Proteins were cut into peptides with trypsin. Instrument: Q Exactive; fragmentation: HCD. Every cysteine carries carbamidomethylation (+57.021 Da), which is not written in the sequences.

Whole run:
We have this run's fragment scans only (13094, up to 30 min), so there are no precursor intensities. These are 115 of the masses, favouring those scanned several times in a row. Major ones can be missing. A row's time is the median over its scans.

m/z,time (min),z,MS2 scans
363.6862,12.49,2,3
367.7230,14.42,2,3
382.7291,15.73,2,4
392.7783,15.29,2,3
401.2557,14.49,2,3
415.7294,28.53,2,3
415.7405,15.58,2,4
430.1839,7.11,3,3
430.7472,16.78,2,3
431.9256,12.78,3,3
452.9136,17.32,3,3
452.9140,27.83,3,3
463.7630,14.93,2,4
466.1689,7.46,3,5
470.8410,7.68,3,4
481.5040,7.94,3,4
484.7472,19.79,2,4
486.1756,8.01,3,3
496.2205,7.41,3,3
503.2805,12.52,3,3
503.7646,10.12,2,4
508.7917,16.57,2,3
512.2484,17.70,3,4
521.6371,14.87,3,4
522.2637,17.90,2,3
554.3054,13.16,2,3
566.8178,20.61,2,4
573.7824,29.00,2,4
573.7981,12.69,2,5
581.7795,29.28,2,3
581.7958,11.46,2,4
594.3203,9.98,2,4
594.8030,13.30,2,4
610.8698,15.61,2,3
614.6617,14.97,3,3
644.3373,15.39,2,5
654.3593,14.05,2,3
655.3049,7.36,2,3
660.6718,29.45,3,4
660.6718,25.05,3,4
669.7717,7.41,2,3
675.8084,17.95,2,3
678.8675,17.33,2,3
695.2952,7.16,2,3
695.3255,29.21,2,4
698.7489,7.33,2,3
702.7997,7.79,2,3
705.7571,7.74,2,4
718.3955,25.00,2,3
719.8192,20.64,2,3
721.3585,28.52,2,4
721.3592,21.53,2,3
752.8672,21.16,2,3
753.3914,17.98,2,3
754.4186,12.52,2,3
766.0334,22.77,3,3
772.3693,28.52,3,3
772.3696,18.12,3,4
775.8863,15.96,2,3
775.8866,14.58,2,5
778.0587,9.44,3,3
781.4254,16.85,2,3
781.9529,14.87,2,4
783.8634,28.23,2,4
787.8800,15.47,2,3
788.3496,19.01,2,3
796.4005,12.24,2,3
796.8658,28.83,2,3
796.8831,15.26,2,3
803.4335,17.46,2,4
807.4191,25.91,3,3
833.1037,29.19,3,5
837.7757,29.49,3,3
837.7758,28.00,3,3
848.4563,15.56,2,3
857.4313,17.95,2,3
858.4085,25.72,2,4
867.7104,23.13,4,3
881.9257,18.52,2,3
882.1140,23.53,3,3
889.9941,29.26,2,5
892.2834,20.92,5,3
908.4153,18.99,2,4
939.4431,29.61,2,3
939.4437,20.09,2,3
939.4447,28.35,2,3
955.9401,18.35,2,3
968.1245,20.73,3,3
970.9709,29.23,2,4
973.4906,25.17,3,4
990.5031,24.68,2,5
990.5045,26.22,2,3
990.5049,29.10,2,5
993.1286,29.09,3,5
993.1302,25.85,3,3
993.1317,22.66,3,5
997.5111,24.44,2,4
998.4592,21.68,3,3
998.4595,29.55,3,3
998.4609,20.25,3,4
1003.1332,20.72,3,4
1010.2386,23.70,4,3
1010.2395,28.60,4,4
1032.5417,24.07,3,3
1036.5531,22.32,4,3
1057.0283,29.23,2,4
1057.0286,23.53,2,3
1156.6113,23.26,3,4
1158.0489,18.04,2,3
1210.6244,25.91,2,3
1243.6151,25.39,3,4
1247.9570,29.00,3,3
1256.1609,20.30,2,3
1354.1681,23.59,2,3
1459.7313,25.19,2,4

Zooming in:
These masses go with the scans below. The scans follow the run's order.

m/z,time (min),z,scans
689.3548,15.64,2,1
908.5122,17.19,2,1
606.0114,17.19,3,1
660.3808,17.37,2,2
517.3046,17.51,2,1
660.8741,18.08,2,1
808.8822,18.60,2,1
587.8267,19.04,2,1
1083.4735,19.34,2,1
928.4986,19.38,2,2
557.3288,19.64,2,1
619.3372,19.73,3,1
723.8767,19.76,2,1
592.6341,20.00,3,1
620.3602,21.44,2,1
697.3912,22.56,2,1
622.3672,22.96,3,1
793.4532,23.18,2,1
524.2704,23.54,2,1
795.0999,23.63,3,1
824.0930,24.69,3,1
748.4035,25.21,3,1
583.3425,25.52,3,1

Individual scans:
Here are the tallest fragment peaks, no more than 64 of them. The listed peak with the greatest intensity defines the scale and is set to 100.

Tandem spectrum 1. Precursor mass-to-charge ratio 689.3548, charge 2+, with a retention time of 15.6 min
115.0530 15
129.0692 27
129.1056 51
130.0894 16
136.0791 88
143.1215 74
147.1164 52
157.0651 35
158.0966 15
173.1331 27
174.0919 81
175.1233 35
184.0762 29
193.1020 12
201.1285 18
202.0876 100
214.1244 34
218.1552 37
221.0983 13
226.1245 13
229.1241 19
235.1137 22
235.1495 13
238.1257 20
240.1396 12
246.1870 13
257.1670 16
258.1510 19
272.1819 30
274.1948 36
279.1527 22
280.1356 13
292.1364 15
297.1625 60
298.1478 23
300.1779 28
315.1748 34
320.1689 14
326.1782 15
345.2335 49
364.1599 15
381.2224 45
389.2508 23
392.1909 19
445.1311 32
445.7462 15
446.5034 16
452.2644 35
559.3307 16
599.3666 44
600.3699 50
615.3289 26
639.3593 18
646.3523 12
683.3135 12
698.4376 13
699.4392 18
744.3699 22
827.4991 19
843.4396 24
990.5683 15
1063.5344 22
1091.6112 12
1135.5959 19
Fragment assignments: no ion series assigned
Candidate: none found

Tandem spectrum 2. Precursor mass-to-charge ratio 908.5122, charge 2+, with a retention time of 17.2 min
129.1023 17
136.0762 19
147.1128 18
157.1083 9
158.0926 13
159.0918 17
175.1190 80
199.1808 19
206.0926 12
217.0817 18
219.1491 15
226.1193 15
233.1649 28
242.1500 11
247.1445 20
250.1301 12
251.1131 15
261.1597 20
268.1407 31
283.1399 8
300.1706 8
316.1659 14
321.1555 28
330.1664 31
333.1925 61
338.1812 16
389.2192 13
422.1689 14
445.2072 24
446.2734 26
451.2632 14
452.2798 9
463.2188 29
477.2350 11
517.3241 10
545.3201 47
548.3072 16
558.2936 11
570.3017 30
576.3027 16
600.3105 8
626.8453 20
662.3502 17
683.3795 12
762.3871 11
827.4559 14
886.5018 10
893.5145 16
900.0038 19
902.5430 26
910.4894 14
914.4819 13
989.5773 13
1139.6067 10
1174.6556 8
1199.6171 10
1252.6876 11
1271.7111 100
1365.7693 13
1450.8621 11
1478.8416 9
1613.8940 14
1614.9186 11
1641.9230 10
Fragment assignments:
- y1, 175.12
- y2, 338.18
- y3, 451.26
- y7, 902.54
- y8, 989.58
- y10, 1174.66
- y11, 1271.71
- b2, 261.16
- b3, 389.22
- b4, 545.32
- b7, 827.46
- b8, 914.48
- b10, 1139.61
- b10++, 570.30
- b11, 1252.69
- b11++, 626.85
- b12, 1365.77
- b12++, 683.38
- b13, 1478.84
- b14, 1641.92
- y1-H2O, 157.11
- y1-NH3, 158.09
- y2-NH3, 321.16
- a2, 233.16
- a4, 517.32
- a13, 1450.86
- precursor-NH3++, 900.00
- internal PQ, 226.12
- internal LQ, 242.15
- internal PGQ, 283.14
- Y immonium, 136.08
Candidate: FLQRPGQSPQLLIYR, near certain, 99%

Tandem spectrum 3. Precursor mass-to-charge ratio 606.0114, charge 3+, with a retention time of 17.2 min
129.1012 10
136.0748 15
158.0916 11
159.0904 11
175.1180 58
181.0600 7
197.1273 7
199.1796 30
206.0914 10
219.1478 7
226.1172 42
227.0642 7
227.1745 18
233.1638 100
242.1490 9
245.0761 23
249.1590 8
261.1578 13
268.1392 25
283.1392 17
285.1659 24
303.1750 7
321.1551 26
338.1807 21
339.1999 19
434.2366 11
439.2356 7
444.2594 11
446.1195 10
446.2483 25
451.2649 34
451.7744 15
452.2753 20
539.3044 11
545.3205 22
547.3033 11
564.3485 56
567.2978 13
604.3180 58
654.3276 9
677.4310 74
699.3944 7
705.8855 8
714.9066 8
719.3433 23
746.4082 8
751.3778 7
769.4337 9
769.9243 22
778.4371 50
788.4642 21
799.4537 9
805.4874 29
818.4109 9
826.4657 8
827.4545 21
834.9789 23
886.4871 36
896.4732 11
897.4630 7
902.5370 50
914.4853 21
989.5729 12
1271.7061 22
Same neutral mass as scan 2, in a different charge state and at about the same time. Recurring here: that scan's b7, b8, y1, y2, y3, y7, y8 and y11.
Fragment assignments:
- y1, 175.12
- y2, 338.18
- y3, 451.26
- y4, 564.35
- y5, 677.43
- y6, 805.49
- y7, 902.54
- y7++, 451.77
- y8, 989.57
- y11, 1271.71
- y13++, 778.44
- y14++, 834.98
- b2, 261.16
- b4, 545.32
- b6, 699.39
- b7, 827.45
- b8, 914.49
- y1-NH3, 158.09
- y2-NH3, 321.16
- y3-NH3, 434.24
- y6-NH3, 788.46
- y13-H2O++, 769.43
- y13-NH3++, 769.92
- y14-NH3++, 826.47
- b8-H2O, 896.47
- b8-NH3, 897.46
- a2, 233.16
- a7, 799.45
- a8, 886.49
- internal LL-CO, 199.18
- internal PQ, 226.12
- internal LL, 227.17
- internal LQ, 242.15
- internal PGQ, 283.14
- internal QR, 285.17
- internal PQL, 339.20
- Y immonium, 136.07
Candidate: FLQRPGQSPQLLIYR, near certain, 99%

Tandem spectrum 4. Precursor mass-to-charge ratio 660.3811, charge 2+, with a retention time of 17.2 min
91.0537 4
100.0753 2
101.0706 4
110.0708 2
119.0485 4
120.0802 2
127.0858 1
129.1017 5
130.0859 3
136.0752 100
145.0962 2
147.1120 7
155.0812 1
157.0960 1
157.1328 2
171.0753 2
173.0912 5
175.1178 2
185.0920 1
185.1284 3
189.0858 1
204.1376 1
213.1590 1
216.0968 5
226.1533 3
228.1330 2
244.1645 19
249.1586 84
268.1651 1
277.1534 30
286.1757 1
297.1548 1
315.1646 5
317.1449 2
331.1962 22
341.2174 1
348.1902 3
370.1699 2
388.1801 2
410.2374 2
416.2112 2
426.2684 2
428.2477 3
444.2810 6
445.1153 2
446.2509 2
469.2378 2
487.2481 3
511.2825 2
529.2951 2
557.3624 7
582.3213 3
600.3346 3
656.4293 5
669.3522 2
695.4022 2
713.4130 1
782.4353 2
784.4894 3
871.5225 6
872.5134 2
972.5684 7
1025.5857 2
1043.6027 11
Fragment assignments:
- y1, 147.11
- y2, 244.16
- y3, 331.20
- y4, 444.28
- y5, 557.36
- y6, 656.43
- y7, 784.49
- y8, 871.52
- y9, 972.57
- y10, 1043.60
- b2, 277.15
- b3, 348.19
- y1-H2O, 129.10
- y1-NH3, 130.09
- y2-H2O, 226.15
- y4-H2O, 426.27
- y10-H2O, 1025.59
- a2, 249.16
- internal AT-CO, 145.10
- internal AT-H2O, 155.08
- internal SP-CO, 157.10
- internal LA-CO, 157.13
- internal TS-H2O, 171.08
- internal AT, 173.09
- internal SP, 185.09
- internal LA, 185.13
- internal TS, 189.09
- internal VL, 213.16
- internal SQ, 216.10
- internal QV, 228.13
- internal LAT-H2O, 268.17
- internal LAT, 286.18
- internal SQV-H2O, 297.15
- internal SQV, 315.16
- internal TSQ, 317.14
- internal QVL, 341.22
- internal ATSQ, 388.18
- internal TSQV, 416.21
- internal SQVL, 428.25
- Q immonium, 101.07
- Y immonium, 136.08
Candidate: YLATSQVLLSPK, near certain, 99%

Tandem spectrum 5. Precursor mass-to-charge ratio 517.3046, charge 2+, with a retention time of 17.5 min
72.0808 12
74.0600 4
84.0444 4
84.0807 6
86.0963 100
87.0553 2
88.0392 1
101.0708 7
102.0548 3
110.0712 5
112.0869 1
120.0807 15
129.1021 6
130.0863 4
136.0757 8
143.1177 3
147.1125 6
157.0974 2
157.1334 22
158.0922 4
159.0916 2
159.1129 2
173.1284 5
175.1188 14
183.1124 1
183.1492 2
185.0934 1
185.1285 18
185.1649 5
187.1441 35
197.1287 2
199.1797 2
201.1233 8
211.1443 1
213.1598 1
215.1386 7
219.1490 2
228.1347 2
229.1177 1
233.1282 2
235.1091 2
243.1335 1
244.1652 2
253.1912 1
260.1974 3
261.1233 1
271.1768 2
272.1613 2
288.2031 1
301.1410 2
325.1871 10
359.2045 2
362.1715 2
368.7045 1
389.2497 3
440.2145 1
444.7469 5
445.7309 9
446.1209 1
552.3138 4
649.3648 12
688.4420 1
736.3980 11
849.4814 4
Fragment assignments:
- y1, 175.12
- y2, 288.20
- y3, 389.25
- y4, 552.31
- y5, 649.36
- y5++, 325.19
- y6, 736.40
- y6++, 368.70
- y7, 849.48
- b2, 185.13
- y1-NH3, 158.09
- y2-NH3, 271.18
- a2, 157.13
- internal SP-CO, 157.10
- internal IS-CO, 173.13
- internal IS-H2O, 183.11
- internal SP, 185.09
- internal TL-CO, 187.14
- internal TL-H2O, 197.13
- internal IS, 201.12
- internal TL, 215.14
- internal PY-CO, 233.13
- internal PY, 261.12
- internal AIS, 272.16
- internal PYT, 362.17
- T immonium, 74.06
- L/I immonium, 86.10
- R-NH3 immonium, 112.09
- Y immonium, 136.08
Candidate: LAISPYTLR, near certain, 99%

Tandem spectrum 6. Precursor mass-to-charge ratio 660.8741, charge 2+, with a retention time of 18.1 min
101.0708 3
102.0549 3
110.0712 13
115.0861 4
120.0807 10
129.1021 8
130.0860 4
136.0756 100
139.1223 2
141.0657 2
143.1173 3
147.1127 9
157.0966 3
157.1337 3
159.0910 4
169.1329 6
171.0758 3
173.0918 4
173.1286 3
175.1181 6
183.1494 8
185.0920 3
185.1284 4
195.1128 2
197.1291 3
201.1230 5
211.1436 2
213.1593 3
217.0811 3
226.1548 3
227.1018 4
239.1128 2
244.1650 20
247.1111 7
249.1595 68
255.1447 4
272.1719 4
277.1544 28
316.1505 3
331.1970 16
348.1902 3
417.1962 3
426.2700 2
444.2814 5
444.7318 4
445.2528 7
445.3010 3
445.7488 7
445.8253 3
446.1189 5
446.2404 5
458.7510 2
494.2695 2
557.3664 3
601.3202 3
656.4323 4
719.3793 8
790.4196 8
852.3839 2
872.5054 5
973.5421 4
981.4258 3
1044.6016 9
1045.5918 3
Against scan 4, this peptide measures about 0.99 Da heavier. The peaks in common include scan 4's b2, b3, y1, y2, y3, y4, y5 and y6. Shifted by that mass: scan 4's y8 to 872.51, y10 to 1044.60.
Fragment assignments:
- y1, 147.11
- y2, 244.17
- y3, 331.20
- y4, 444.28
- y5, 557.37
- y6, 656.43
- y8, 872.51
- y10, 1044.60
- b2, 277.15
- b3, 348.19
- y1-H2O, 129.10
- y1-NH3, 130.09
- y2-H2O, 226.15
- y4-H2O, 426.27
- a2, 249.16
- internal SP-CO, 157.10
- internal LA-CO, 157.13
- internal AT, 173.09
- internal LS-CO, 173.13
- internal SP, 185.09
- internal LA, 185.13
- internal LS, 201.12
- internal VL, 213.16
- internal SQ(+0.98), 217.08
- internal SQ(+0.98)V, 316.15
- internal TSQ(+0.98)V, 417.20
- Y immonium, 136.08
Candidate: YLATSQ(+0.98)VLLSPK, near certain, 98%

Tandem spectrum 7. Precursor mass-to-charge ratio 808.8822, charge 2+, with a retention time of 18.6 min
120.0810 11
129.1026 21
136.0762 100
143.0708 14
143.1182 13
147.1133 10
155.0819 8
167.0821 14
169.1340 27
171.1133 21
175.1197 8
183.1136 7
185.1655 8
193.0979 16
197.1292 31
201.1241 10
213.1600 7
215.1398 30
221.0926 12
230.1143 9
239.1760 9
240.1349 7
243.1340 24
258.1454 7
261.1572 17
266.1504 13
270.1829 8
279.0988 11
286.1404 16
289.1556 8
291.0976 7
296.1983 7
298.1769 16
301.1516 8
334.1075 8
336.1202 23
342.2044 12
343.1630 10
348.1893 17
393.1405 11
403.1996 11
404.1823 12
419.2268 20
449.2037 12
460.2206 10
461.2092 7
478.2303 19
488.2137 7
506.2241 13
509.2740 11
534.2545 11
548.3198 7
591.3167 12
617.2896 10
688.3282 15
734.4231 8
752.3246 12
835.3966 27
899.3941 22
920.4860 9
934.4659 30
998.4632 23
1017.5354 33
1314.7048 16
Fragment assignments:
- y1, 147.11
- y2, 261.16
- y3, 348.19
- y7, 752.32
- y8, 899.39
- y9, 998.46
- b2, 171.11
- b4, 449.20
- b5, 506.22
- y1-H2O, 129.10
- b5-H2O, 488.21
- a2, 143.12
- a5, 478.23
- internal GIV, 270.18
- internal DGI, 286.14
- internal MDS, 334.11
- internal GYD, 336.12
- internal GYDG, 393.14
- F immonium, 120.08
- Y immonium, 136.08
Candidate: IGYDGIVFAMDSSNK, near certain, 99%

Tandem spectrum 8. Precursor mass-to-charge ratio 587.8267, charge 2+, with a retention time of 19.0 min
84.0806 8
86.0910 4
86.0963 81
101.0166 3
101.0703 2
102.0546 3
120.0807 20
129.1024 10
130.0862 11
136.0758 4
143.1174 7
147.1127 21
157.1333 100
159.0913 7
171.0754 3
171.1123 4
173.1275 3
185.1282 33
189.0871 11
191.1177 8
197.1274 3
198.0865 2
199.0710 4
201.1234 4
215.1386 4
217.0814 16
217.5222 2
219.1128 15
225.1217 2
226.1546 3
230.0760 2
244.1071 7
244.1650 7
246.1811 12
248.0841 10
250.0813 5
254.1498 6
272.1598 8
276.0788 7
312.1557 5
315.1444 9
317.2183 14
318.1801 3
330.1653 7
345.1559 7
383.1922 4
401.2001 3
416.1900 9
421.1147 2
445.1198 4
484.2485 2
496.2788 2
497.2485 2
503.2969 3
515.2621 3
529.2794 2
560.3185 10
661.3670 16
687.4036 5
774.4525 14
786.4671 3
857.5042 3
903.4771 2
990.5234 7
Fragment assignments:
- y1, 147.11
- y2, 246.18
- y3, 317.22
- y4, 503.30
- y5, 560.32
- y6, 661.37
- y7, 774.45
- y9, 990.52
- b2, 185.13
- b3, 272.16
- b4, 401.20
- y1-H2O, 129.10
- y1-NH3, 130.09
- b3-H2O, 254.15
- b4-H2O, 383.19
- b5-H2O, 496.28
- a2, 157.13
- a3, 244.17
- internal AV-CO, 143.12
- internal AV, 171.11
- internal LS-CO, 173.13
- internal SE-CO, 189.09
- internal LT-H2O, 197.13
- internal SE-H2O, 199.07
- internal LS, 201.12
- internal LT, 215.14
- internal SE, 217.08
- internal GW, 244.11
- internal LSE-H2O, 312.16
- internal GWA, 315.14
- internal LSE, 330.17
- internal TGW, 345.16
- internal TGWA, 416.19
- K-NH3 immonium, 84.08
- L/I immonium, 86.10
- E immonium, 102.05
- W immonium, 159.09
Candidate: ALSELTGWAVK, near certain, 99%

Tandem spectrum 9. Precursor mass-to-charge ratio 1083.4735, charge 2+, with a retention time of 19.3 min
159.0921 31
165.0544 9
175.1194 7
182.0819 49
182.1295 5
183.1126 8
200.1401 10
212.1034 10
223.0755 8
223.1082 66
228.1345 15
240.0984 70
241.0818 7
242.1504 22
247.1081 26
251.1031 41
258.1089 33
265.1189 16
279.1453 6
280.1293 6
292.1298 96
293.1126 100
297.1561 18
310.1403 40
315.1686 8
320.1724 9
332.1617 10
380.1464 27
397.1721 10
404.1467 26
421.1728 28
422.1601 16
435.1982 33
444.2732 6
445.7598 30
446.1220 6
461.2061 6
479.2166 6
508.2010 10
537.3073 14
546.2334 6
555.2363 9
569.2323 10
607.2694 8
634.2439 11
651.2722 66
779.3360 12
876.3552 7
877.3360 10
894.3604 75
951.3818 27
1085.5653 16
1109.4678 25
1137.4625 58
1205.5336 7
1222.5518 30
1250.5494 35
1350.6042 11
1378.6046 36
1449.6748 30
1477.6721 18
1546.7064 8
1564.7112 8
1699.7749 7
Fragment assignments:
- y1, 182.08
- y2, 310.14
- b2, 320.17
- b3, 435.20
- b5, 651.27
- b6, 779.34
- b7, 894.36
- b8, 951.38
- b9, 1137.46
- b9++, 569.23
- b10, 1250.55
- b11, 1378.60
- b12, 1477.67
- b13, 1564.71
- y2-H2O, 292.13
- y2-NH3, 293.11
- y3-H2O, 421.17
- y3-NH3, 422.16
- b5-NH3, 634.24
- b7-H2O, 876.36
- b7-NH3, 877.34
- b13-H2O, 1546.71
- a9, 1109.47
- a10, 1222.55
- a11, 1350.60
- a12, 1449.67
- internal QV-CO, 200.14
- internal SY-CO, 223.11
- internal QV, 228.13
- internal EQ-H2O, 240.10
- internal IQ, 242.15
- internal SY, 251.10
- internal EQ, 258.11
- internal QVS-H2O, 297.16
- internal QVS, 315.17
- internal YDT, 380.15
- internal VSYE, 479.22
- internal SYEQ, 508.20
- W immonium, 159.09
Candidate: RYDTDQDGWIQVSYEQY, near certain, 99%

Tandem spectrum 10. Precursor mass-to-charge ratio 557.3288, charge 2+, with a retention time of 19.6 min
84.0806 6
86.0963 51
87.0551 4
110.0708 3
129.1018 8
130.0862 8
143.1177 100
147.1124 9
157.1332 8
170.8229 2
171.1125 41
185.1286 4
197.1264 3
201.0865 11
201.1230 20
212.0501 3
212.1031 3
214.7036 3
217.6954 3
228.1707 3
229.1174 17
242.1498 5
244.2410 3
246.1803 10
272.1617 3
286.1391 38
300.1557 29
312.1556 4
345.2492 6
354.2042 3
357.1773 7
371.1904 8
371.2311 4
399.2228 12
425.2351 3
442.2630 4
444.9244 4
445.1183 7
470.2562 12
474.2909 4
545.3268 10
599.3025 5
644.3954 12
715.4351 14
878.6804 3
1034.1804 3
Fragment assignments:
- y1, 147.11
- y2, 246.18
- y3, 345.25
- y4, 474.29
- y5, 545.33
- y6, 644.40
- y7, 715.44
- b2, 171.11
- b3, 286.14
- b4, 399.22
- b5, 470.26
- y1-H2O, 129.10
- y1-NH3, 130.09
- y2-H2O, 228.17
- a2, 143.12
- a5, 442.26
- internal LA-CO, 157.13
- internal LA, 185.13
- internal AE, 201.09
- internal ID-CO, 201.12
- internal ID, 229.12
- internal AVA, 242.15
- internal DLA, 300.16
- internal AVAE, 371.19
- K-NH3 immonium, 84.08
- L/I immonium, 86.10
Candidate: GIDLAVAEVVK, near certain, 99%

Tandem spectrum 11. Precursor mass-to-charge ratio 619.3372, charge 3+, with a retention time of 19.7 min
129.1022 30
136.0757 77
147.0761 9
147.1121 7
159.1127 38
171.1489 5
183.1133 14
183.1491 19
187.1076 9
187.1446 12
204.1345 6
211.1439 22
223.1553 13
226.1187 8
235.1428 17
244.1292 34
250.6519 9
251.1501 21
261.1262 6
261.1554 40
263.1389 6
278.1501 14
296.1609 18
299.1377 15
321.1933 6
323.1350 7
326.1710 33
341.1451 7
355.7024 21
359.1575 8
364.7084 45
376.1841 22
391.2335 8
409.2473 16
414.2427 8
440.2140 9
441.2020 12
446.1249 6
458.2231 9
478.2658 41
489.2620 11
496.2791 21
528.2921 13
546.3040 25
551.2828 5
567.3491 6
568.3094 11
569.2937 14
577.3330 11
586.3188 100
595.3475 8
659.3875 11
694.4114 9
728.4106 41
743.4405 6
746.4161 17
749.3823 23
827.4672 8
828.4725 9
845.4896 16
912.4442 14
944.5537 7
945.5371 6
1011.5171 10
Fragment assignments:
- y1, 147.11
- y2, 261.16
- y3, 376.18
- y4, 489.26
- y5, 586.32
- y6, 749.38
- y7, 912.44
- y8, 1011.52
- b2, 251.15
- b5, 546.30
- b6, 659.39
- b7, 746.42
- b8, 845.49
- b9, 944.55
- y1-H2O, 129.10
- y2-NH3, 244.13
- y3-NH3, 359.16
- y5-H2O, 568.31
- y5-NH3, 569.29
- b5-H2O, 528.29
- b6-H2O++, 321.19
- b7-H2O, 728.41
- b7-H2O++, 364.71
- b8-H2O, 827.47
- b8-H2O++, 414.24
- a2, 223.16
- internal SV-CO, 159.11
- internal LP-CO, 183.15
- internal SV, 187.11
- internal LP, 211.14
- internal VY-CO, 235.14
- internal VY, 263.14
- internal PPT-H2O, 278.15
- internal PPT, 296.16
- internal PLD, 326.17
- internal LPPT, 409.25
- internal PLDN, 440.21
- internal PPTLS, 496.28
- internal PPTLSV, 595.35
- Y immonium, 136.08
Candidate: HLPPTLSVVYYPLDNK, near certain, 99%

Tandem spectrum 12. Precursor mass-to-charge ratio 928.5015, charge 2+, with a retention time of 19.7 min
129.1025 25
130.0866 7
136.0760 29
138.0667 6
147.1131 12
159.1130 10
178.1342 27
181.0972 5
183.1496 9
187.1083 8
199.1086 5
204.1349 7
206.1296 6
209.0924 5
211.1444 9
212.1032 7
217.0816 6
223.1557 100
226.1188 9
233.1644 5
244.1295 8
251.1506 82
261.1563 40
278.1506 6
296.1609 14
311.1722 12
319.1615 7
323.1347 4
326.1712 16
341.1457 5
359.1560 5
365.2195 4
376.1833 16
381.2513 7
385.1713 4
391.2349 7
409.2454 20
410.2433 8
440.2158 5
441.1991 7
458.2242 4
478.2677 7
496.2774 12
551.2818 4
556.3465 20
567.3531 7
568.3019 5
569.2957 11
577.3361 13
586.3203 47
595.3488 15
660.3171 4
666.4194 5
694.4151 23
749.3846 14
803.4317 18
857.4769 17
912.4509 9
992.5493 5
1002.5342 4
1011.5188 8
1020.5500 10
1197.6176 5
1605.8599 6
Same neutral mass as scan 11, at another charge and at about the same time. The peaks in common include that scan's b2, y1, y2, y3, y5, y6, y7 and y8.
Fragment assignments:
- y1, 147.11
- y2, 261.16
- y3, 376.18
- y5, 586.32
- y6, 749.38
- y7, 912.45
- y8, 1011.52
- y10, 1197.62
- y14, 1605.86
- y14++, 803.43
- b2, 251.15
- y1-H2O, 129.10
- y1-NH3, 130.09
- y2-NH3, 244.13
- y3-NH3, 359.16
- y5-NH3, 569.30
- a2, 223.16
- internal SV-CO, 159.11
- internal PT-H2O, 181.10
- internal LP-CO, 183.15
- internal SV, 187.11
- internal PT, 199.11
- internal LP, 211.14
- internal PPT-H2O, 278.15
- internal PPT, 296.16
- internal PLD, 326.17
- internal LPPT, 409.25
- internal PLDN, 440.22
- internal PPTLS, 496.28
- internal PPTLSV, 595.35
- Y immonium, 136.08
Candidate: HLPPTLSVVYYPLDNK, near certain, 99%

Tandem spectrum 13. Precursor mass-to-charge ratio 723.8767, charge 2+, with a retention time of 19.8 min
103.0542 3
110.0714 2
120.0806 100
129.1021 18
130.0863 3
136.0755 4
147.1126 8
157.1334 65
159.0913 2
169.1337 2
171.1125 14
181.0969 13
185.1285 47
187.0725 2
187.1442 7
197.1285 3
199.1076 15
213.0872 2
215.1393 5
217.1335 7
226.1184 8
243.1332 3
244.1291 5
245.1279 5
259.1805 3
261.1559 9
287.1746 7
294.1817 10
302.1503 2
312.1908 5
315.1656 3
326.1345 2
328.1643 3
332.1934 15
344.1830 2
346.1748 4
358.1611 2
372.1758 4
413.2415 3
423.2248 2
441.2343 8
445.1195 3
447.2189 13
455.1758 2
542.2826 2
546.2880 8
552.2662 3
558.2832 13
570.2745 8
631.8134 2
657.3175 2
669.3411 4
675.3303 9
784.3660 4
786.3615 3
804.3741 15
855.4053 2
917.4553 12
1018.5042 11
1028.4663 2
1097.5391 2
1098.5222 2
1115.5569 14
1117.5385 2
Fragment assignments:
- y1, 147.11
- y2, 261.16
- y4, 447.22
- y5, 546.29
- y6, 675.33
- y7, 804.37
- y8, 917.46
- y9, 1018.50
- y10++, 558.28
- y11++, 631.81
- b2, 185.13
- b3, 332.19
- b10, 1115.56
- y1-H2O, 129.10
- y1-NH3, 130.09
- y2-NH3, 244.13
- y3-NH3, 315.17
- y6-H2O, 657.32
- y7-H2O, 786.36
- y10-NH3, 1098.52
- a2, 157.13
- internal PT-CO, 171.11
- internal PT-H2O, 181.10
- internal DA, 187.07
- internal TL-CO, 187.14
- internal TL-H2O, 197.13
- internal PT, 199.11
- internal TL, 215.14
- internal FP-CO, 217.13
- internal LE, 243.13
- internal FP, 245.13
- internal PTL-H2O, 294.18
- internal PTL, 312.19
- internal FPT-H2O, 328.16
- internal TLE, 344.18
- internal FPT, 346.17
- internal EEV, 358.16
- internal LEE, 372.18
- internal PTLE, 441.23
- internal PTLEE, 570.27
- internal PTLEEV, 669.34
- F immonium, 120.08
Candidate: AIFPTLEEVDANK, near certain, 99%

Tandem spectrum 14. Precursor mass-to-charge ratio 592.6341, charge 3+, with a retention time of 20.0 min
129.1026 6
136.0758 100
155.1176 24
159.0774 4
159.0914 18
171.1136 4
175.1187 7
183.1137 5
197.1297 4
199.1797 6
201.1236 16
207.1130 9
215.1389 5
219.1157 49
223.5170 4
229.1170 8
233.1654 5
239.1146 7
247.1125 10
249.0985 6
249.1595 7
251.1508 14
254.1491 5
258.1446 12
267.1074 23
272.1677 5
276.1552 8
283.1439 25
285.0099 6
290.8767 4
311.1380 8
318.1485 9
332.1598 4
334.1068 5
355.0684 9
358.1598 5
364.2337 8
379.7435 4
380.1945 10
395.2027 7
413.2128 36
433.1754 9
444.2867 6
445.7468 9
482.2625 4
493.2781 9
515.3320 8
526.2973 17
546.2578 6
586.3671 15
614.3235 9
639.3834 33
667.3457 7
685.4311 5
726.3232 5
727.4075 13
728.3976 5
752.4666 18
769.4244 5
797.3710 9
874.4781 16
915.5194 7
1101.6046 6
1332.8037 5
Fragment assignments:
- y2, 276.16
- y3, 413.21
- y3++, 207.11
- y4, 526.30
- y5, 639.38
- y6, 752.47
- y7, 915.52
- y9, 1101.60
- b2, 247.11
- b3, 318.15
- b4, 433.18
- b5, 546.26
- y1-H2O, 129.10
- y2-H2O, 258.14
- y3-H2O, 395.20
- b2-CH4SO, 183.11
- b3-CH4SO, 254.15
- b5-CH4SO, 482.26
- b8-CH4SO, 797.37
- a2, 219.12
- internal VA, 171.11
- internal DL-CO, 201.12
- internal DL, 229.12
- internal HE-CO, 239.11
- internal HE-H2O, 249.10
- internal LH, 251.15
- internal HE, 267.11
- internal DLE, 358.16
- internal LLH, 364.23
- internal LHE, 380.19
- internal LLHE, 493.28
- Y immonium, 136.08
Candidate: M(+15.99)VADLEDAYILLHEK, near certain, 99%

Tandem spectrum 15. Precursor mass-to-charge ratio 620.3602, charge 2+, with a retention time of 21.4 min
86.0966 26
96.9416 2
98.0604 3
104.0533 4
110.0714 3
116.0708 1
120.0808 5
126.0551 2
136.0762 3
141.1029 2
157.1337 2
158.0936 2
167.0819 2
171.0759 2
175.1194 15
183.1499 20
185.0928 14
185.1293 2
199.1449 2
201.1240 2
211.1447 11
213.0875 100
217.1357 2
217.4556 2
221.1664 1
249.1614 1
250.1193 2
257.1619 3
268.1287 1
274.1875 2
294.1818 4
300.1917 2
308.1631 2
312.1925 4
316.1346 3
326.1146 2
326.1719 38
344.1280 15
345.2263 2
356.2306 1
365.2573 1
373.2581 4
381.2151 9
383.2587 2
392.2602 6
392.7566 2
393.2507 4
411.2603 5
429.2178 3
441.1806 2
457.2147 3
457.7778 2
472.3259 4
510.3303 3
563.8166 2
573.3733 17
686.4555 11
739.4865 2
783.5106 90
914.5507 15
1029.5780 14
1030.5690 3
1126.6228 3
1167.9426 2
Fragment assignments:
- y1, 175.12
- y2, 274.19
- y3, 373.26
- y4, 472.33
- y5, 573.37
- y6, 686.46
- y7, 783.51
- y7++, 392.26
- y8, 914.55
- y8++, 457.78
- y9, 1029.58
- y10, 1126.62
- y10++, 563.82
- b2, 211.14
- b3, 326.17
- b4, 457.21
- y1-NH3, 158.09
- y2-NH3, 257.16
- y3-NH3, 356.23
- b3-H2O, 308.16
- a2, 183.15
- a4, 429.22
- internal PD-CO, 185.09
- internal VV, 199.14
- internal TV, 201.12
- internal PD, 213.09
- internal PIT-H2O, 294.18
- internal TVV, 300.19
- internal PIT, 312.19
- internal PDM, 344.13
- internal PITV, 411.26
- internal PDMP, 441.18
- internal PITVV, 510.33
- L/I immonium, 86.10
- M immonium, 104.05
Candidate: LPDMPITVVVR, near certain, 99%

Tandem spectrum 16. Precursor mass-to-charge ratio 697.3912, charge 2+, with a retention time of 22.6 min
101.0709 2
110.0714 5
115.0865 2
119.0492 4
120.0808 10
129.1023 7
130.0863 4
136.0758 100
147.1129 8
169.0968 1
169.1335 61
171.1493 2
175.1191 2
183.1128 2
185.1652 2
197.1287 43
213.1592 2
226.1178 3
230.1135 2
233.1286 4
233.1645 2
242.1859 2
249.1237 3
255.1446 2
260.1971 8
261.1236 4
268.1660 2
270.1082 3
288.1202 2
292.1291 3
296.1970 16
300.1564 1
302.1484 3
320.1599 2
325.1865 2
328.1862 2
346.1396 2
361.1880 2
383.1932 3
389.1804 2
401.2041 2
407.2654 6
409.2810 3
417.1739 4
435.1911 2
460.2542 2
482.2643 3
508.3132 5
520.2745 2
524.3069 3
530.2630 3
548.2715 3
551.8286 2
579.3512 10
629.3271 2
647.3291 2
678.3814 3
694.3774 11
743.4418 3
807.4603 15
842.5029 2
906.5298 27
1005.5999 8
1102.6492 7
Fragment assignments:
- y1, 147.11
- y2, 260.20
- y3, 407.27
- y4, 508.31
- y5, 579.35
- y6, 694.38
- y7, 807.46
- y8, 906.53
- y9, 1005.60
- y10, 1102.65
- y10++, 551.83
- b3, 292.13
- b4, 389.18
- y1-H2O, 129.10
- y1-NH3, 130.09
- y2-H2O, 242.19
- a2, 101.07
- a4, 361.19
- internal PV-CO, 169.13
- internal VL-CO, 185.17
- internal PV, 197.13
- internal VL, 213.16
- internal YP-CO, 233.13
- internal TF, 249.12
- internal YP, 261.12
- internal DAT-H2O, 270.11
- internal DAT, 288.12
- internal PVV, 296.20
- internal LDA, 300.16
- internal ATF-H2O, 302.15
- internal ATF, 320.16
- internal VLD, 328.19
- internal LDAT, 401.20
- internal PVVL, 409.28
- internal DATF, 435.19
- internal PVVLD, 524.31
- F immonium, 120.08
- Y immonium, 136.08
Candidate: AGYPVVLDATFLK, near certain, 99%

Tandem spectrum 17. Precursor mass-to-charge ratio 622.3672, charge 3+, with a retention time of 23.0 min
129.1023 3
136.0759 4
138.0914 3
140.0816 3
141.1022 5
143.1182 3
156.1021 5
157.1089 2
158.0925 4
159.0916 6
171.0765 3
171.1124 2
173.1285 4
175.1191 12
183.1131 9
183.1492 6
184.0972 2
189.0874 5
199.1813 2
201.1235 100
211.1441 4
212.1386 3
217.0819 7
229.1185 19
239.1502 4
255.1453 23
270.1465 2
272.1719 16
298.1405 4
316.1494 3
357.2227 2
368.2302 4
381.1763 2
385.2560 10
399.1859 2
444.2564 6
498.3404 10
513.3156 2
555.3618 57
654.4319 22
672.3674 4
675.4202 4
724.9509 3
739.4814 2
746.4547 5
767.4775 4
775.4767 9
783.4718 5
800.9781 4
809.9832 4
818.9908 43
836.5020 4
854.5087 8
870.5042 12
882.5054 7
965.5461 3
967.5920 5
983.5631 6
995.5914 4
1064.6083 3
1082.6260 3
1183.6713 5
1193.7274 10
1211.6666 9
Fragment assignments: no ion series assigned
Candidate: no reliable match

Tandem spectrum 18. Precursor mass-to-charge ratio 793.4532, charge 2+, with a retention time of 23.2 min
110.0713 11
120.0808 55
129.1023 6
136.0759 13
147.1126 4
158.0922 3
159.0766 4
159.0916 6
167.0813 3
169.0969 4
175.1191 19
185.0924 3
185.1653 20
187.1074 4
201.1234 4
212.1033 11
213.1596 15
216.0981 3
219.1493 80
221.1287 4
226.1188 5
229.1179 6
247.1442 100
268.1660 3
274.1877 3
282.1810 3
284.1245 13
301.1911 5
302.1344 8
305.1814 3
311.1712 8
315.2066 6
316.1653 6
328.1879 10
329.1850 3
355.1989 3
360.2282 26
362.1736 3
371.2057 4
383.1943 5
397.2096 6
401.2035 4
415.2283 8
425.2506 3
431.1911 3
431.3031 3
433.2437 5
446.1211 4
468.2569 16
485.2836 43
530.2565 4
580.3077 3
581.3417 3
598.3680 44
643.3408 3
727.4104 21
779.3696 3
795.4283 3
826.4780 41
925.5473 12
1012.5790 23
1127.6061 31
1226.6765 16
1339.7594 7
Fragment assignments:
- y1, 175.12
- y2, 274.19
- y4, 485.28
- y5, 598.37
- y6, 727.41
- y7, 826.48
- y8, 925.55
- y9, 1012.58
- y10, 1127.61
- y11, 1226.68
- y12, 1339.76
- b2, 247.14
- b3, 360.23
- y1-NH3, 158.09
- y3-NH3, 371.21
- y4-NH3, 468.26
- y5-NH3, 581.34
- b6-H2O, 643.34
- a2, 219.15
- internal SV-H2O, 169.10
- internal VI-CO, 185.17
- internal SV, 187.11
- internal VE-CO, 201.12
- internal PN, 212.10
- internal VI, 213.16
- internal VE, 229.12
- internal VDS-H2O, 284.12
- internal VDS, 302.13
- internal PNV, 311.17
- internal IVD, 328.19
- internal VDSV, 401.20
- F immonium, 120.08
Candidate: FVIVDSVVELPNVR, near certain, 99%

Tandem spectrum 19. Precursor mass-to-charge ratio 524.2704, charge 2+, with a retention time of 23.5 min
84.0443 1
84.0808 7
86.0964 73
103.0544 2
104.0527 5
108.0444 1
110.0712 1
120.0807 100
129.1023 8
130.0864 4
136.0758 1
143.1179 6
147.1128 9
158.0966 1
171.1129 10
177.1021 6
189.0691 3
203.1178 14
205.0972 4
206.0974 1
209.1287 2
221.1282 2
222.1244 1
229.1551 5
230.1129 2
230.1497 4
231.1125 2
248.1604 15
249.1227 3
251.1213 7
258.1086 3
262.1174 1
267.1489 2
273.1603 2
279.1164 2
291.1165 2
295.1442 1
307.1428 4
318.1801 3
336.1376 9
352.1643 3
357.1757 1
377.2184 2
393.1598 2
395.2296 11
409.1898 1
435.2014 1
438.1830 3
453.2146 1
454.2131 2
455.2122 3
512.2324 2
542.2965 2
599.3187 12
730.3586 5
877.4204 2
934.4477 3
Fragment assignments:
- y1, 147.11
- y2, 248.16
- y3, 395.23
- y4, 542.30
- y5, 599.32
- y6, 730.36
- y7, 877.42
- y8, 934.45
- b2, 171.11
- b3, 318.18
- y1-H2O, 129.10
- y1-NH3, 130.09
- y2-H2O, 230.15
- y3-H2O, 377.22
- a2, 143.12
- internal GF-CO, 177.10
- internal MG, 189.07
- internal GF, 205.10
- internal FT-CO, 221.13
- internal FT-H2O, 231.11
- internal FT, 249.12
- internal FM-CO, 251.12
- internal FF-CO, 267.15
- internal FM, 279.12
- internal FF, 295.14
- internal GFM, 336.14
- internal GFF, 352.16
- internal GFMG, 393.16
- internal GFFT, 453.21
- K-NH3 immonium, 84.08
- L/I immonium, 86.10
- M immonium, 104.05
- F immonium, 120.08
Candidate: LGFMGFFTK, near certain, 99%

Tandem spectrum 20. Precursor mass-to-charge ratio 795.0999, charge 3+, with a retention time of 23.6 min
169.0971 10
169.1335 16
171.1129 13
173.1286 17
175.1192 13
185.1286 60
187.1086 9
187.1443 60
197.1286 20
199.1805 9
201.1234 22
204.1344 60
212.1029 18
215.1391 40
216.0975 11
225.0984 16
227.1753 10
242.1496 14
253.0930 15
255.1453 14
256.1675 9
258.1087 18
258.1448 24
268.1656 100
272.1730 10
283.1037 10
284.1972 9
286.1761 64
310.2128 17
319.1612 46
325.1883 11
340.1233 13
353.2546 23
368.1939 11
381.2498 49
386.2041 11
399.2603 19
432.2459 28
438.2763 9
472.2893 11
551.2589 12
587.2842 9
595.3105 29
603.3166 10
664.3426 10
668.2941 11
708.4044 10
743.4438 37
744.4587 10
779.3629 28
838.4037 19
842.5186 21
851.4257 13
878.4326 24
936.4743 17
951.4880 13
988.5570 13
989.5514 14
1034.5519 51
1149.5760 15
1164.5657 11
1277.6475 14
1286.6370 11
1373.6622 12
Fragment assignments:
- y2, 204.13
- y3, 319.16
- y4, 432.25
- y5, 595.31
- y10, 1034.55
- y11, 1149.58
- y12, 1286.64
- y13, 1373.66
- y17++, 851.43
- y19++, 936.47
- b2, 185.13
- b3, 286.18
- b4, 399.26
- y2-NH3, 187.11
- b3-H2O, 268.17
- b4-H2O, 381.25
- internal LG, 171.11
- internal LS-CO, 173.13
- internal LT-CO, 187.14
- internal LT-H2O, 197.13
- internal IL-CO, 199.18
- internal LS, 201.12
- internal LT, 215.14
- internal SGA, 216.10
- internal SH, 225.10
- internal IL, 227.18
- internal GAL, 242.15
- internal HD, 253.09
- internal AAL, 256.17
- internal GLS, 258.14
- internal ILG, 284.20
- internal SHD, 340.12
- internal PSAALY, 603.32
Candidate: ALTILGLSGALSHDPSAALYIDGK, near certain, 99%

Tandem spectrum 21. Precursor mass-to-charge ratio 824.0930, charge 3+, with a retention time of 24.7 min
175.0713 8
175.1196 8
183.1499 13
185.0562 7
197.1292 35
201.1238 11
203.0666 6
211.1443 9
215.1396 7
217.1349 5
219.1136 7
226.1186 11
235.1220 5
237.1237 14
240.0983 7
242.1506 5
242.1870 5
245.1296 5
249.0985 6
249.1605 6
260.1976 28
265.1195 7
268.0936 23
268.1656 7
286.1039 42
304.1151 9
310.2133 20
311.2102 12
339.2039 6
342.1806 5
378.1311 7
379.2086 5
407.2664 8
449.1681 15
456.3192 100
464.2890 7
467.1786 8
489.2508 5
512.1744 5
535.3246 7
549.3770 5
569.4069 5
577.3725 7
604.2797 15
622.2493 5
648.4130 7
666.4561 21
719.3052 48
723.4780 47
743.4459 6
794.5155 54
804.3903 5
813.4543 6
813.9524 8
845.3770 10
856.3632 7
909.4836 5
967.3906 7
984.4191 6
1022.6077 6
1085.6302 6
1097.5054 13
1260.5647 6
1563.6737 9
Fragment assignments:
- y2, 260.20
- y4, 456.32
- y5, 569.41
- y6, 666.46
- y7, 723.48
- y8, 794.52
- y15++, 813.45
- b2, 203.07
- b3, 304.12
- b4, 467.18
- b7, 845.38
- b13, 1563.67
- y2-H2O, 242.19
- b2-H2O, 185.06
- b3-H2O, 286.10
- b4-H2O, 449.17
- a2, 175.07
- internal PL-CO, 183.15
- internal PV, 197.13
- internal PL, 211.14
- internal PF-CO, 217.13
- internal AGP, 226.12
- internal TY-CO, 237.12
- internal IQ, 242.15
- internal PF, 245.13
- internal TY, 265.12
- internal GPL, 268.17
- internal LPV, 310.21
- internal IAGP, 339.20
- internal PPF, 342.18
- internal FDD, 378.13
- internal IQH, 379.21
- internal PLPV, 407.27
- internal PPFF, 489.25
- internal PPFFD, 604.28
- internal PFFDD, 622.25
- internal PPFFDD, 719.31
- y15++ isotope, 813.95
Candidate: DSTYIQHPPFFDDIAGPLPVIK, near certain, 99%

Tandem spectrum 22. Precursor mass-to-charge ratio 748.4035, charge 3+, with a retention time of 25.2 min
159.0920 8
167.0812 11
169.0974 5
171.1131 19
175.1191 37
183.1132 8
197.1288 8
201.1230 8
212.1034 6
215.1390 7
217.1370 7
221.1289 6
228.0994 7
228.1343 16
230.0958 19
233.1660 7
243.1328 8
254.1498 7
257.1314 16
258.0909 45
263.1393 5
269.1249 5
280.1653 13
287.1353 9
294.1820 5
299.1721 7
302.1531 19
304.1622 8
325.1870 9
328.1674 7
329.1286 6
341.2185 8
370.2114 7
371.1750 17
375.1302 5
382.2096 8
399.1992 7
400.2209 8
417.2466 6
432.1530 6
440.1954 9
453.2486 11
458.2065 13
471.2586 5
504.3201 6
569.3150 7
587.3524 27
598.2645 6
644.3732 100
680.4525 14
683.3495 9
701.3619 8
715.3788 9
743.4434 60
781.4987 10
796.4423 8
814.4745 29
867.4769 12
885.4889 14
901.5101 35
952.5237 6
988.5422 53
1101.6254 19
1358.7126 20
Fragment assignments:
- y1, 175.12
- y2, 304.16
- y3, 417.25
- y5, 587.35
- y5++, 294.18
- y6, 644.37
- y7, 743.44
- y8, 814.47
- y9, 901.51
- y10, 988.54
- y11, 1101.63
- y13, 1358.71
- y14++, 715.38
- b2, 171.11
- b3, 302.15
- b8, 701.36
- b10, 885.49
- y2-NH3, 287.14
- y3-NH3, 400.22
- b6-H2O, 569.32
- b8-H2O, 683.35
- b9-H2O, 796.44
- b10-H2O, 867.48
- internal AP, 169.10
- internal LS-H2O, 183.11
- internal LT-H2O, 197.13
- internal LS, 201.12
- internal LT, 215.14
- internal GGL, 228.13
- internal PC-CO, 230.10
- internal IE, 243.13
- internal PC, 258.09
- internal AGGL, 299.17
- internal APC, 329.13
- internal GGLI, 341.22
- internal PCL, 371.18
- internal PCLS, 458.21
Candidate: VAMLTAGGLAPCLSSAVGGLIER, near certain, 99%

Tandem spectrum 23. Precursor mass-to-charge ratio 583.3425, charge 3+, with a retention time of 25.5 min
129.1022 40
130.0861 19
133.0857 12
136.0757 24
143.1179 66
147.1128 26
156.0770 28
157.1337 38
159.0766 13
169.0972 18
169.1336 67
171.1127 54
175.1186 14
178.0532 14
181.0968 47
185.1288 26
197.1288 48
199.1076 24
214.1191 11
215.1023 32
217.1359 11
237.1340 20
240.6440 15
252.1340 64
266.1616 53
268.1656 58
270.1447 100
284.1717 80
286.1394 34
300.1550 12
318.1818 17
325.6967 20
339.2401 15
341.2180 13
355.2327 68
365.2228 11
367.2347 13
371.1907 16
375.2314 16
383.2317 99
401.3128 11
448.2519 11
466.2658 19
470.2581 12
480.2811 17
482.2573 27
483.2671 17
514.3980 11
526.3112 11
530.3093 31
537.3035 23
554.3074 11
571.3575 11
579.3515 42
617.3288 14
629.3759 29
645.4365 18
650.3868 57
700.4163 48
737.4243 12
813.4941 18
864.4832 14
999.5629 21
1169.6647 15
Fragment assignments:
- y1, 147.11
- y2, 284.17
- y4, 530.31
- y5, 629.38
- y6, 700.42
- y7, 813.49
- y9, 999.56
- y11, 1169.66
- b2, 199.11
- b3, 270.14
- b4, 383.23
- b5, 480.28
- b6, 579.35
- b7, 650.39
- b9, 864.48
- y1-H2O, 129.10
- y1-NH3, 130.09
- y2-H2O, 266.16
- b2-H2O, 181.10
- b3-H2O, 252.13
- a2, 171.11
- a4, 355.23
- internal AI-CO, 157.13
- internal PV-CO, 169.13
- internal AI, 185.13
- internal PV, 197.13
- internal VD, 215.10
- internal VH, 237.13
- internal PVA, 268.17
- internal AVD, 286.14
- internal DAL, 300.16
- internal AVF, 318.18
- internal PVAV, 367.23
- internal DALA, 371.19
- internal PVAVD, 482.26
Candidate: PTAIPVAVDALAVFVHK, near certain, 99%

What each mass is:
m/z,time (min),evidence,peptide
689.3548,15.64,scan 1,unknown
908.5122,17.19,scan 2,FLQRPGQSPQLLIYR
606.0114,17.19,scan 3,FLQRPGQSPQLLIYR
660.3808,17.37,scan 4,YLATSQVLLSPK
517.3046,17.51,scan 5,LAISPYTLR
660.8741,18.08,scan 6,YLATSQ(+0.98)VLLSPK
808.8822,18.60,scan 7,IGYDGIVFAMDSSNK
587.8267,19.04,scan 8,ALSELTGWAVK
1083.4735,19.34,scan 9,RYDTDQDGWIQVSYEQY
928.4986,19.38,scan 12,HLPPTLSVVYYPLDNK
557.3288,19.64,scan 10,GIDLAVAEVVK
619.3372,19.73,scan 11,HLPPTLSVVYYPLDNK
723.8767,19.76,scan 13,AIFPTLEEVDANK
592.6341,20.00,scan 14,M(+15.99)VADLEDAYILLHEK
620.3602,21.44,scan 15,LPDMPITVVVR
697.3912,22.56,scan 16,AGYPVVLDATFLK
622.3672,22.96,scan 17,unknown
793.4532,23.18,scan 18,FVIVDSVVELPNVR
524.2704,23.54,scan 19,LGFMGFFTK
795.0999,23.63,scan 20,ALTILGLSGALSHDPSAALYIDGK
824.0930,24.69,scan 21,DSTYIQHPPFFDDIAGPLPVIK
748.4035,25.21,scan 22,VAMLTAGGLAPCLSSAVGGLIER
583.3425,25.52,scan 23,PTAIPVAVDALAVFVHK